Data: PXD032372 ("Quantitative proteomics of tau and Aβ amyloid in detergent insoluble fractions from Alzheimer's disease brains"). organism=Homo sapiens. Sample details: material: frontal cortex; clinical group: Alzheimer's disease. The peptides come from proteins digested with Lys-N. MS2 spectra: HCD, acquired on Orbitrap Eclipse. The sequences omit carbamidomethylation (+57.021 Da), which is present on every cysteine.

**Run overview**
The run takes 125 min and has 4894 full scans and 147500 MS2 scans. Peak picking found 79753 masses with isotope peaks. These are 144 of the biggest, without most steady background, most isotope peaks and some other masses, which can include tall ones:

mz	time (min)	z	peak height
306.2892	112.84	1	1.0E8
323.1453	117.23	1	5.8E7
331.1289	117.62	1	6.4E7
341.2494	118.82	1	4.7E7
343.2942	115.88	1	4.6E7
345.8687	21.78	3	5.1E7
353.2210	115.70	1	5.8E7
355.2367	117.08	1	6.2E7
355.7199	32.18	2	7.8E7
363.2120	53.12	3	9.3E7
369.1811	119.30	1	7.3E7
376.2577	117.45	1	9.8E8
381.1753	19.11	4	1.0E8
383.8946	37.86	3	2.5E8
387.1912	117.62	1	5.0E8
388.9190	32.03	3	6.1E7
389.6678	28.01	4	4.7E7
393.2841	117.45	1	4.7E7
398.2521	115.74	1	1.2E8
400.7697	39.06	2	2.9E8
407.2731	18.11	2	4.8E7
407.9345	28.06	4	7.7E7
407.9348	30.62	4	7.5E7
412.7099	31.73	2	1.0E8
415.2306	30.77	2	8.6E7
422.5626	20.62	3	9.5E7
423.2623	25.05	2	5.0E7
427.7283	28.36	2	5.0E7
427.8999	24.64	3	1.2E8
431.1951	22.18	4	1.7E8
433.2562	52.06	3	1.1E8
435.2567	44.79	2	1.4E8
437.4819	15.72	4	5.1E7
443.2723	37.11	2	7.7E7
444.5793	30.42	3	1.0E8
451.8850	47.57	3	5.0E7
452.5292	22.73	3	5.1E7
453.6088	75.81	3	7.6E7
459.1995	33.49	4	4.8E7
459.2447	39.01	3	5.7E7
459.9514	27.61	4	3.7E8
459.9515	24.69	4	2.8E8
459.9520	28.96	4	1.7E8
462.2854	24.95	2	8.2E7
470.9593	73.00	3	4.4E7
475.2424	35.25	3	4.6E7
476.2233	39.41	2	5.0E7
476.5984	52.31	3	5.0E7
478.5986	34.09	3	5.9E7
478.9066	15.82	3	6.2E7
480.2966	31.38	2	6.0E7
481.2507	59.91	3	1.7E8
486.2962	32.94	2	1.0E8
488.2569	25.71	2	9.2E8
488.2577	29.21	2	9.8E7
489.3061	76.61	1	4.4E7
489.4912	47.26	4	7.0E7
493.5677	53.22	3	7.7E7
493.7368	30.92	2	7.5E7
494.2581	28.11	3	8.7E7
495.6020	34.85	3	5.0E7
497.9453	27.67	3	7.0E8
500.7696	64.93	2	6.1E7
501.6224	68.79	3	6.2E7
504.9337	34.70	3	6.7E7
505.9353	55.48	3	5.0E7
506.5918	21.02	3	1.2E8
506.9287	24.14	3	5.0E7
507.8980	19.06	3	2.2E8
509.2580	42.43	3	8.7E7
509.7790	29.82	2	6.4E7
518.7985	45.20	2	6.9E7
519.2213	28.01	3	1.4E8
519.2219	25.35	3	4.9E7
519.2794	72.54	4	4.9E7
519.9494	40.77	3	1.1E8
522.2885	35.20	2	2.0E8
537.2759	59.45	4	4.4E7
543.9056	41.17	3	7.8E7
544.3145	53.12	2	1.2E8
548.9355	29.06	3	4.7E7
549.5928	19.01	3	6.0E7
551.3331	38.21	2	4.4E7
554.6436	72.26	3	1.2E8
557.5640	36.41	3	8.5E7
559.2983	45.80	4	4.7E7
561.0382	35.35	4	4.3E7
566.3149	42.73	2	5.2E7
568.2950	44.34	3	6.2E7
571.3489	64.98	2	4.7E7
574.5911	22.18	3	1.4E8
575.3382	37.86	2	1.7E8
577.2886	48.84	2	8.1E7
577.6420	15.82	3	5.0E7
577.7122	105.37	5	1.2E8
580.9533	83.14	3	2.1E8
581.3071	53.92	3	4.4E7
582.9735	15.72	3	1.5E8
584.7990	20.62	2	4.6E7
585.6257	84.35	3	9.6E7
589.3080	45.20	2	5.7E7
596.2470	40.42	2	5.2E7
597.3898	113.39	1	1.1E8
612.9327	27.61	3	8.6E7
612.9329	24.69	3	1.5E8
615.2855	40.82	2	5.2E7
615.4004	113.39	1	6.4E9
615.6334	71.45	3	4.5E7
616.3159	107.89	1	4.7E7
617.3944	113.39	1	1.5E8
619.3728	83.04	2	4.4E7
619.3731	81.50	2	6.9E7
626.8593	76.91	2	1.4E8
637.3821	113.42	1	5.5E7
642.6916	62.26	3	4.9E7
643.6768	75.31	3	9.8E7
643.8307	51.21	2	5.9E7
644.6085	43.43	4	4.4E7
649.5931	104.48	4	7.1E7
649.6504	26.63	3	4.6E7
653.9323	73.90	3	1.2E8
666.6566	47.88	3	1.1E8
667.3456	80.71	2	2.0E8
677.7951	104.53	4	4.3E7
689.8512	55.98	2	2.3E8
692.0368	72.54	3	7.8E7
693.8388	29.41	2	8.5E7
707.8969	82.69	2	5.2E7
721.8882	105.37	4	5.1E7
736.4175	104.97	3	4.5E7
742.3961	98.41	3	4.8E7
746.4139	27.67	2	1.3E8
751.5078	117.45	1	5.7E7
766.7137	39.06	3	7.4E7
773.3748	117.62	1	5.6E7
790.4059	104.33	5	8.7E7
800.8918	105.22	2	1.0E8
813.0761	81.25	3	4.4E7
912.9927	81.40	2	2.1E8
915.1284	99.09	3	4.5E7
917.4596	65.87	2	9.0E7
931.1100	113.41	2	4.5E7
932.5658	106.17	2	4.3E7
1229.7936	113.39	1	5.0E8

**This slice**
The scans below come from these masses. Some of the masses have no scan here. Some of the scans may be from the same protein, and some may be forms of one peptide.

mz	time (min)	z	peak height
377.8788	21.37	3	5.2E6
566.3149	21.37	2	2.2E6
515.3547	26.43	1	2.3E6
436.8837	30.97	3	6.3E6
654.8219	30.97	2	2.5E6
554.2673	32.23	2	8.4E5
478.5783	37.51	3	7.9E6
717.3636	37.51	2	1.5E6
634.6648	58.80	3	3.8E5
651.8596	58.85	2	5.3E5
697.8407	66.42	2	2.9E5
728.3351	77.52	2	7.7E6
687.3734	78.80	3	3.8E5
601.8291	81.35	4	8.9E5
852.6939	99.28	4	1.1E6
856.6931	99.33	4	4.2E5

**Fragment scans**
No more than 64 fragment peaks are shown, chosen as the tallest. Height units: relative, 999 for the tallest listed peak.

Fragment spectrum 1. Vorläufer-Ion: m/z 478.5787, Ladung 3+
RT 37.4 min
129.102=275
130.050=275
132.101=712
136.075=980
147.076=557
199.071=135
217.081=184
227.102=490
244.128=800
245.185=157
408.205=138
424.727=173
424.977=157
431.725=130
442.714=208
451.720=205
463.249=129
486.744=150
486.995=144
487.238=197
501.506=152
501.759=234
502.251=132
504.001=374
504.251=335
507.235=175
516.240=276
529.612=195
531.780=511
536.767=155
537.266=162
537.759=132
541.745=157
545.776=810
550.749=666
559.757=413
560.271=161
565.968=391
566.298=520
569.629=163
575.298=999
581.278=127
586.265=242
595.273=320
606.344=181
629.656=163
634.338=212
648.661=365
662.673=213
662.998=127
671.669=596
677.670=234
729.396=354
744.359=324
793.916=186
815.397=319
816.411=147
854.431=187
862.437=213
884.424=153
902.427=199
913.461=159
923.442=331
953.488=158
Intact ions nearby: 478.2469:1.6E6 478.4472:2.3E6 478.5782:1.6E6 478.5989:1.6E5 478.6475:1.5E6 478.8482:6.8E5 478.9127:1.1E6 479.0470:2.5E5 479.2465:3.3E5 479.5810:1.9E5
Marked peaks:
  132.101 y1
  245.185 y2
  408.205 b8^2+
  442.714 b9-H2O^2+
  451.720 b9^2+
  507.235 b10-H2O^2+
  516.240 b10^2+
  550.749 b11-H2O^2+
  559.757 b11^2+
  586.265 b12-H2O^2+
  595.273 b12^2+
  744.359 b7
  815.397 b8
  884.424 b9-H2O
  902.427 b9
ID: KRDTAGDASESALL
ID confidence: near certain, 99%
From: Sodium/potassium-transporting ATPase subunit alpha-2 (ATP1A2, P50993)

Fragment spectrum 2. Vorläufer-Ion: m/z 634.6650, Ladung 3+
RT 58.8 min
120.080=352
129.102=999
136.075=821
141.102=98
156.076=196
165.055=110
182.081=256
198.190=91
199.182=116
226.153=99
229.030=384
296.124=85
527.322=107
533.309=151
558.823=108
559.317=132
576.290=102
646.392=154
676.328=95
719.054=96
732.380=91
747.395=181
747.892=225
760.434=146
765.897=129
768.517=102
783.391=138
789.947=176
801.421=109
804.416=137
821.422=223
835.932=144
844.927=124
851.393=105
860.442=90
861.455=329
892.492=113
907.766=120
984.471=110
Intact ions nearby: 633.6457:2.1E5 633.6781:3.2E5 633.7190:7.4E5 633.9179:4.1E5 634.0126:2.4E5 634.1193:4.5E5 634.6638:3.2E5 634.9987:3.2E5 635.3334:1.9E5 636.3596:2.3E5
Marked peaks:
  136.075 imm(Y)
  182.081 y1
  296.124 y2
  533.309 b5
  576.290 internal-YQRQ
  646.392 b6
  747.395 b13^2+
  747.892 b13^2+ M+1
  760.434 b7
  821.422 y6
ID: KAIGYLNTGYQRQLNY
ID confidence: near certain, 99%
From: Alpha-2-macroglobulin (A2M, P01023)

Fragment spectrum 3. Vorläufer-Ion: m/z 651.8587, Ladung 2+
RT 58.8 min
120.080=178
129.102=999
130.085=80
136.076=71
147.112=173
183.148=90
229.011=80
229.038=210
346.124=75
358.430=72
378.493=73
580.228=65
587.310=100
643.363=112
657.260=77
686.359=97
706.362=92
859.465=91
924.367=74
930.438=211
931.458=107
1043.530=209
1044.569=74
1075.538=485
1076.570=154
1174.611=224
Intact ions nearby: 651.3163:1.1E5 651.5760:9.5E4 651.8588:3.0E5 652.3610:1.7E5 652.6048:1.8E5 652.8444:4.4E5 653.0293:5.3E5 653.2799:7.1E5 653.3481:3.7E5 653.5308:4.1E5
Marked peaks:
  129.102 y1-H2O
  130.085 y1-NH3
  147.112 y1
  346.124 internal-SEE
  686.359 b6
  859.465 y7
  930.438 b8
  1043.530 b9
  1075.538 y9
  1174.611 y10
ID: KVSEEIEDIIK
ID confidence: near certain, 99%
From: Gamma-glutamylcyclotransferase (GGCT, O75223)

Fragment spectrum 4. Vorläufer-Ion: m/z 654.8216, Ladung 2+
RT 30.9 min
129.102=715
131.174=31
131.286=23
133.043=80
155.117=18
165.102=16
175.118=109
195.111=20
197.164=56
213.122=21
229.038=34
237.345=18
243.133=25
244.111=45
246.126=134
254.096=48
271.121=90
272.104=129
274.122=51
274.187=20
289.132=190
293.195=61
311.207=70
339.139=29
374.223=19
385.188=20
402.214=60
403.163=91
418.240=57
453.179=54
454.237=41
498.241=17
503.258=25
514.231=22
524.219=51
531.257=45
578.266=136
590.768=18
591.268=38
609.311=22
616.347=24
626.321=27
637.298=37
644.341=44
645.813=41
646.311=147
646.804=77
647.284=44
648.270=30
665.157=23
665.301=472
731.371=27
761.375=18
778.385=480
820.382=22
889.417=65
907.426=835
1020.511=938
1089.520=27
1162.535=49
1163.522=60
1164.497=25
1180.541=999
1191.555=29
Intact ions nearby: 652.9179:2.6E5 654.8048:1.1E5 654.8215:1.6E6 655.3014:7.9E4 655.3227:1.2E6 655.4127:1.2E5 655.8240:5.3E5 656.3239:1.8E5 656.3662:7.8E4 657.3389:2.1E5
Marked peaks:
  133.043 imm(C(cam))
  175.118 y1
  243.133 internal-IE
  246.126 internal-CI-CO
  271.121 b2-H2O
  272.104 b2-NH3
  274.122 internal-CI
  274.187 y2
  289.132 b2
  374.223 a3
  385.188 b3-NH3
  402.214 b3
  403.163 internal-CIE
  418.240 y4
  514.231 b4-NH3
  531.257 b4
  578.266 y5
  590.768 y10^2+
  616.347 a5
  644.341 b5
  645.813 precursor-H2O^2+
  646.311 precursor-NH3^2+
  648.270 y6-NH3
  665.301 y6
  731.371 b6
  778.385 y7
  889.417 y8-H2O
  907.426 y8
  1020.511 y9
  1162.535 y10-H2O
  1163.522 y10-NH3
  1180.541 y10
ID: KCIELSCGSVR
ID confidence: near certain, 99%
From: Sodium/potassium-transporting ATPase subunit alpha-2 (ATP1A2, P50993)

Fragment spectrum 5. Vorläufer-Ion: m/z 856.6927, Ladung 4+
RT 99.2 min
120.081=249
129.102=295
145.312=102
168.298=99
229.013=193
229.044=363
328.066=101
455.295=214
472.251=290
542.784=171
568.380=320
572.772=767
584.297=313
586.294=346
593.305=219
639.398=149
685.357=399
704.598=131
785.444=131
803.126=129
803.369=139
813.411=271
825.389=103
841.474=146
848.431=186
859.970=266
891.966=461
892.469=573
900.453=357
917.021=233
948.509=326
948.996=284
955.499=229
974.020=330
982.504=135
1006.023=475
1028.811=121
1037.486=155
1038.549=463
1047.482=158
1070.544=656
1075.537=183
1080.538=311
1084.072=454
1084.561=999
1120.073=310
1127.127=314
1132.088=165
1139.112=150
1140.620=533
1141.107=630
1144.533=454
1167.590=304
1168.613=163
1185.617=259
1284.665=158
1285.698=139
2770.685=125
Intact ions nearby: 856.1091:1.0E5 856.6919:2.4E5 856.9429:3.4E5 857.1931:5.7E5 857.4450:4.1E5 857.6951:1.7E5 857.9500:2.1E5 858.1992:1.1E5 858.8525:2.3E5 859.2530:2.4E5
Marked peaks:
  455.295 b5
  472.251 y4
  542.784 b11^2+
  568.380 b6
  572.772 y10^2+
  584.297 b12-H2O^2+
  586.294 y5
  593.305 b12^2+
  685.357 y6
  813.411 y7
  841.474 b9
  848.431 b17-NH3^2+
  859.970 y16-CH4SO^2+
  891.966 y16^2+
  892.469 b18^2+
  900.453 y8
  948.509 y17^2+
  974.020 y18-CH4SO^2+
  1006.023 y18^2+
  1038.549 y19-CH4SO^2+
  1047.482 y9
  1070.544 y19^2+
  1080.538 y10-CH4SO
  1084.072 b21^2+
  1084.561 b11
  1120.073 y20^2+
  1132.088 b22-NH3^2+
  1140.620 b22^2+
  1144.533 y10
  1167.590 b12-H2O
  1185.617 b12
  1284.665 b13
ID: KGVGIISEGNETVEDIAARLNIPM[+15.9949]SQVNPREA
ID confidence: near certain, 99%
From: Sodium/potassium-transporting ATPase subunit alpha-2 (ATP1A2, P50993)

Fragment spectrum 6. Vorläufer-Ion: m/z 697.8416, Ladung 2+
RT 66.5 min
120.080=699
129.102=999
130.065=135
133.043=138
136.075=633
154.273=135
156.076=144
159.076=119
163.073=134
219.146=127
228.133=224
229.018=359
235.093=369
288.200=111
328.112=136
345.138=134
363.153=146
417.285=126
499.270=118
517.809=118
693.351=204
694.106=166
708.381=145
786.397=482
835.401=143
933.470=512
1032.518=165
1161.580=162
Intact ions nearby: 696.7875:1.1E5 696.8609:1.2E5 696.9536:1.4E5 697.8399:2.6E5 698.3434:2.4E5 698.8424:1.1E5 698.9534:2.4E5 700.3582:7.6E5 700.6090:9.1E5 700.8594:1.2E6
Marked peaks:
  120.080 imm(F)
  235.093 y2
  345.138 y3-H2O
  363.153 y3
  786.397 b7
  933.470 b8
  1032.518 b9
ID: KNEDSLVFVQTD
ID confidence: very likely, 90%
From: Alpha-2-macroglobulin (A2M, P01023)

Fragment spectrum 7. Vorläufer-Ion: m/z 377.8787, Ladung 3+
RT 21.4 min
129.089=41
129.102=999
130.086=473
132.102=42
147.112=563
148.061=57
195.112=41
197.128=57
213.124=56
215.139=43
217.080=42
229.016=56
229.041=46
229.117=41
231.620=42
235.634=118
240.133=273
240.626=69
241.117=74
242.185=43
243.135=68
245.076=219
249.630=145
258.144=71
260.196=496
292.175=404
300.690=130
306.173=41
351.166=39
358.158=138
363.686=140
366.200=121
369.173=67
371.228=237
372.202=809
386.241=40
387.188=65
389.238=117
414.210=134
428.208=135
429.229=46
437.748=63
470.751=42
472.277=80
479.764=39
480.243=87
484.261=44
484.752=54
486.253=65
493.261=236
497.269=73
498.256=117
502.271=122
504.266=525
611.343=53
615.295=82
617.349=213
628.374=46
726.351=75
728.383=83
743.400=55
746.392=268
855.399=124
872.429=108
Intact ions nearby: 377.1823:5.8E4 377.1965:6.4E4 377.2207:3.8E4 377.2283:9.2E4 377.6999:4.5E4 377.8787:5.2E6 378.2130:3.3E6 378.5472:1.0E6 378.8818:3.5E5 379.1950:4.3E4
Marked peaks:
  129.102 y1-H2O
  130.086 y1-NH3
  147.112 y1
  215.139 internal-EL-CO
  217.080 internal-DE-CO
  229.117 internal-LD
  240.133 b2-H2O
  241.117 b2-NH3
  242.185 y2-H2O
  243.135 internal-EL
  245.076 internal-DE
  249.630 b4-NH3^2+
  258.144 b2
  260.196 y2
  306.173 b5-NH3^2+
  358.158 internal-ELD
  363.686 b6-NH3^2+
  371.228 y3-H2O
  372.202 b6^2+
  386.241 b3
  387.188 internal-EKE
  389.238 y3
  428.208 b7-NH3^2+
  429.229 y7-NH3^2+
  437.748 y7^2+
  484.261 b8-H2O^2+
  484.752 b8-NH3^2+
  486.253 y4-H2O
  493.261 b8^2+
  497.269 b4-H2O
  498.256 b4-NH3
  502.271 y8^2+
  504.266 y4
  611.343 b5-NH3
  617.349 y5
  628.374 b5
  728.383 y6-H2O
  743.400 b6
  746.392 y6
  855.399 b7-NH3
  872.429 b7
ID: KEKELDELK
ID confidence: near certain, 99%
From: Sodium/potassium-transporting ATPase subunit alpha-2 (ATP1A2, P50993)

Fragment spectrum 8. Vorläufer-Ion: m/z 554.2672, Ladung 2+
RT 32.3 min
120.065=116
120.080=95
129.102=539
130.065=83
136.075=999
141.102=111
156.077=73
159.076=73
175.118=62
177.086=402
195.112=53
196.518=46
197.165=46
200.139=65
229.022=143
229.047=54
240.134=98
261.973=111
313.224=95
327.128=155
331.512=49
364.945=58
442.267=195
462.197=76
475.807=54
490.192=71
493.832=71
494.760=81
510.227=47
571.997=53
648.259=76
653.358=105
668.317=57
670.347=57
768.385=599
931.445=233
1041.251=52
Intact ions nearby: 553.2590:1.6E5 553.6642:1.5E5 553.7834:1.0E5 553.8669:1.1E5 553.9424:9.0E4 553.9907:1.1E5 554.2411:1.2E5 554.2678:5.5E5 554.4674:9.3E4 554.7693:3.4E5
Marked peaks:
  136.075 imm(Y)
  159.076 y2-H2O
  177.086 y2
  200.139 b2
  313.224 b3
  327.128 internal-PND
  442.267 b4
  490.192 internal-PNDY
  648.259 y6-H2O
  653.358 b6
  768.385 b7
  931.445 b8
ID: KAIEPNDYTG
ID confidence: near certain, 99%
From: Gamma-glutamylcyclotransferase (GGCT, O75223)

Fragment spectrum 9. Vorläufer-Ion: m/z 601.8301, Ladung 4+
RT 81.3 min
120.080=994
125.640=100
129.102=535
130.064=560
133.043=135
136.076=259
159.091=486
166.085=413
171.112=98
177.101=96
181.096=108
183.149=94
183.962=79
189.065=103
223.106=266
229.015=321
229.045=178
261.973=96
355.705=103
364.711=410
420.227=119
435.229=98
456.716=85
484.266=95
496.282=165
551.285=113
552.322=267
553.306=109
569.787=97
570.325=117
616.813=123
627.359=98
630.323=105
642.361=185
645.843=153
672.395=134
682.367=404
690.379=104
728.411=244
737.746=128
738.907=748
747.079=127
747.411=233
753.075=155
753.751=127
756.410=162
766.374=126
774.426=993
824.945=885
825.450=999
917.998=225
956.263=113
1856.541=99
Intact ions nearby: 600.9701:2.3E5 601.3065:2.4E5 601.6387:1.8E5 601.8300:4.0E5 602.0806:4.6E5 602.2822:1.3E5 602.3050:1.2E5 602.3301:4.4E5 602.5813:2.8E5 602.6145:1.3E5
Marked peaks:
  120.080 imm(F)
  133.043 imm(C(cam))
  159.091 imm(W)
  166.085 y1
  171.112 internal-GL
  420.227 b7-H2O^2+
  552.322 b5-H2O
  553.306 b5-NH3
  570.325 b5
  682.367 y12^2+
  690.379 b18^3+
  738.907 y13^2+
  747.079 b20^3+
  747.411 b20^3+ M+1
  756.410 b6
  766.374 y6
  774.426 y14^2+
  824.945 y15^2+
  825.450 y15^2+ M+1
  917.998 y16^2+
ID: KRSPTWTALSRIAGLCNRAVF
ID confidence: very likely, 90%
From: Sodium/potassium-transporting ATPase subunit alpha-2 (ATP1A2, P50993)

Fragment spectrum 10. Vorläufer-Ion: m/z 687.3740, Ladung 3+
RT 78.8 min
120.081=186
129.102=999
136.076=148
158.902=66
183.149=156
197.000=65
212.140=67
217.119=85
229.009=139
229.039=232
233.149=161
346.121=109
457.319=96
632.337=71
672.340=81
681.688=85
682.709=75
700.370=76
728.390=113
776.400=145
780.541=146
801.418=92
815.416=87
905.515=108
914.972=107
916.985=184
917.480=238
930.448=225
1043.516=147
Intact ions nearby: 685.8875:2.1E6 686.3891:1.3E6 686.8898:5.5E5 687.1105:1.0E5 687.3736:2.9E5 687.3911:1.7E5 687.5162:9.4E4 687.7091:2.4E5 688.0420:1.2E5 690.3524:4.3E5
Marked peaks:
  233.149 y2
  681.688 precursor-NH3^3+
  776.400 y7
  815.416 b7
  916.985 y16^2+
  917.480 y16^2+ M+1
  930.448 b8
  1043.516 b9
ID: KVSEEIEDIIKKGETQTL
ID confidence: very likely, 90%
From: Gamma-glutamylcyclotransferase (GGCT, O75223)

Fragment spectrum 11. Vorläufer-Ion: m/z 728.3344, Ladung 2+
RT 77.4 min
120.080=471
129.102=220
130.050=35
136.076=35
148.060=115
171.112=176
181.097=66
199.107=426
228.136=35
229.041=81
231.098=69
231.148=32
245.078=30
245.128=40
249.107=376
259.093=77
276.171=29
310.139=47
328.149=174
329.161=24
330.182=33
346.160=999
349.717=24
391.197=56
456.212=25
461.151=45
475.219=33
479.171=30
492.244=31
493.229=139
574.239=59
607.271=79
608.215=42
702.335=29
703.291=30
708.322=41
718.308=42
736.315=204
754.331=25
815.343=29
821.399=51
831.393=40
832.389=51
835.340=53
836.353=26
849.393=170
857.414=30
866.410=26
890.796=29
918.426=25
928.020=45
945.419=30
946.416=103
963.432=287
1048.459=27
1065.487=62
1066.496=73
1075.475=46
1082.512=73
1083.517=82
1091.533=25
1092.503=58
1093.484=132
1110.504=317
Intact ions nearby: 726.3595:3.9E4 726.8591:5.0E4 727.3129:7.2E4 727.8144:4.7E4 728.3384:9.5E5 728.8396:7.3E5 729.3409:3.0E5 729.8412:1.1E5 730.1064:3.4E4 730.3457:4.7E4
Marked peaks:
  120.080 imm(F)
  130.050 y1-H2O
  148.060 y1
  171.112 internal-PT-CO
  181.097 internal-PT-H2O
  199.107 internal-PT
  228.136 internal-LN
  231.098 y2-H2O
  245.078 internal-DE
  245.128 internal-FP
  249.107 y2
  276.171 b2
  328.149 y3-H2O
  346.160 y3
  391.197 b3
  461.151 internal-DTDE
  475.219 b4-NH3
  492.244 b4
  493.229 y4
  607.271 b5
  702.335 y6-H2O
  708.322 a6
  718.308 b6-H2O
  736.315 b6
  821.399 a7
  831.393 b7-H2O
  849.393 b7
  945.419 b8-H2O
  946.416 b8-NH3
  963.432 b8
  1048.459 y9-NH3
  1082.512 a9
  1083.517 a9 M+1
  1092.503 b9-H2O
  1093.484 b9-NH3
  1110.504 b9
ID: KFDTDELNFPTE
ID confidence: near certain, 99%
From: Sodium/potassium-transporting ATPase subunit alpha-2 (ATP1A2, P50993)

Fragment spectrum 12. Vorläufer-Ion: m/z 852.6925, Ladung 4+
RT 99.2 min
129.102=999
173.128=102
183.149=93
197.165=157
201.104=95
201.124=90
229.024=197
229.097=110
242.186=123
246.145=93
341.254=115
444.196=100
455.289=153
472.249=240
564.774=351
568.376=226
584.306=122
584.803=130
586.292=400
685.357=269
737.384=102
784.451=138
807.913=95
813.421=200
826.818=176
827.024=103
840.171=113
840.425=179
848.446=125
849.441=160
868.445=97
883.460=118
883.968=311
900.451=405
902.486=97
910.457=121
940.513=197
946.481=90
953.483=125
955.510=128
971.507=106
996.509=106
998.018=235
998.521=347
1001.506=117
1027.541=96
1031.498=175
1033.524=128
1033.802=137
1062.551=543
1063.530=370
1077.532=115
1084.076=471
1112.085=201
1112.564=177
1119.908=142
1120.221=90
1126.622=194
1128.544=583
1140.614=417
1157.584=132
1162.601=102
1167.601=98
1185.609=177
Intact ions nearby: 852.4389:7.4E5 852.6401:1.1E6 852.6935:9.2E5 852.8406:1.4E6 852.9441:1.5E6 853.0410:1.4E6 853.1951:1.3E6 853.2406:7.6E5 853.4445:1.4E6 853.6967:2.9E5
Against scan 5, the neutral mass is about 16.00 Da lighter. Recurring here: that scan's b12, b21^2+, b22^2+, y4, y5, y6, y7 and y8. Moved by the same mass, divided by the ion's charge: scan 5's y9 to 1031.498, y10 to 1128.544, y10^2+ to 564.774, y16^2+ to 883.968, y17^2+ to 940.513.
Marked peaks:
  173.128 internal-IS-CO
  201.124 internal-IS
  455.289 b5
  472.249 y4
  564.774 y10^2+
  568.376 b6
  584.306 b12-H2O^2+
  584.803 b12-NH3^2+
  586.292 y5
  685.357 y6
  784.451 b8
  813.421 y7
  848.446 y15^2+
  883.460 b18-H2O^2+
  883.968 y16^2+
  900.451 y8
  940.513 y17^2+
  955.510 b10
  998.018 y18^2+
  998.521 y18^2+ M+1
  1031.498 y9
  1062.551 y19^2+
  1084.076 b21^2+
  1112.085 y20^2+
  1128.544 y10
  1140.614 b22^2+
  1162.601 y21^2+
  1167.601 b12-H2O
  1185.609 b12
ID: KGVGIISEGNETVEDIAARLNIPMSQVNPREA
ID confidence: near certain, 99%
From: Sodium/potassium-transporting ATPase subunit alpha-2 (ATP1A2, P50993)

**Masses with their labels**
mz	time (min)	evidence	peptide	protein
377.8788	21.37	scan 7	KEKELDELK	ATP1A2
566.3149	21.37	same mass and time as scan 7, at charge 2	KEKELDELK	ATP1A2
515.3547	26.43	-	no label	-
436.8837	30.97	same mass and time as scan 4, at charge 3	KCIELSCGSVR	ATP1A2
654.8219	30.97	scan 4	KCIELSCGSVR	ATP1A2
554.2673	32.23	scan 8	KAIEPNDYTG	GGCT
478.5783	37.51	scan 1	KRDTAGDASESALL	ATP1A2
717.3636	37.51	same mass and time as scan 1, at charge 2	KRDTAGDASESALL	ATP1A2
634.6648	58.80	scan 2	KAIGYLNTGYQRQLNY	A2M
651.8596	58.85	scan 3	KVSEEIEDIIK	GGCT
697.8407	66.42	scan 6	KNEDSLVFVQTD	A2M
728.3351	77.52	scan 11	KFDTDELNFPTE	ATP1A2
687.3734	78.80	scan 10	KVSEEIEDIIKKGETQTL	GGCT
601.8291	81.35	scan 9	KRSPTWTALSRIAGLCNRAVF	ATP1A2
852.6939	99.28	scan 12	KGVGIISEGNETVEDIAARLNIPMSQVNPREA	ATP1A2
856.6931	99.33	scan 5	KGVGIISEGNETVEDIAARLNIPM[+15.9949]SQVNPREA	ATP1A2

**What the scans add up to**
- Scans 1, 4, 5, 7, 9, 11 and 12: 6 peptides of Sodium/potassium-transporting ATPase subunit alpha-2 (ATP1A2, P50993). These scans cover residues 26-34, 411-431, 442-466, 567-578 and 626-657 of its 1020 residues.
- Scans 2 and 6: 2 peptides of Alpha-2-macroglobulin (A2M, P01023). These scans cover residues 123-134 and 1003-1018 of its 1474 residues.
- Scans 3, 8 and 10: 3 peptides of Gamma-glutamylcyclotransferase (GGCT, O75223). These scans cover residues 161-188 of its 188 residues.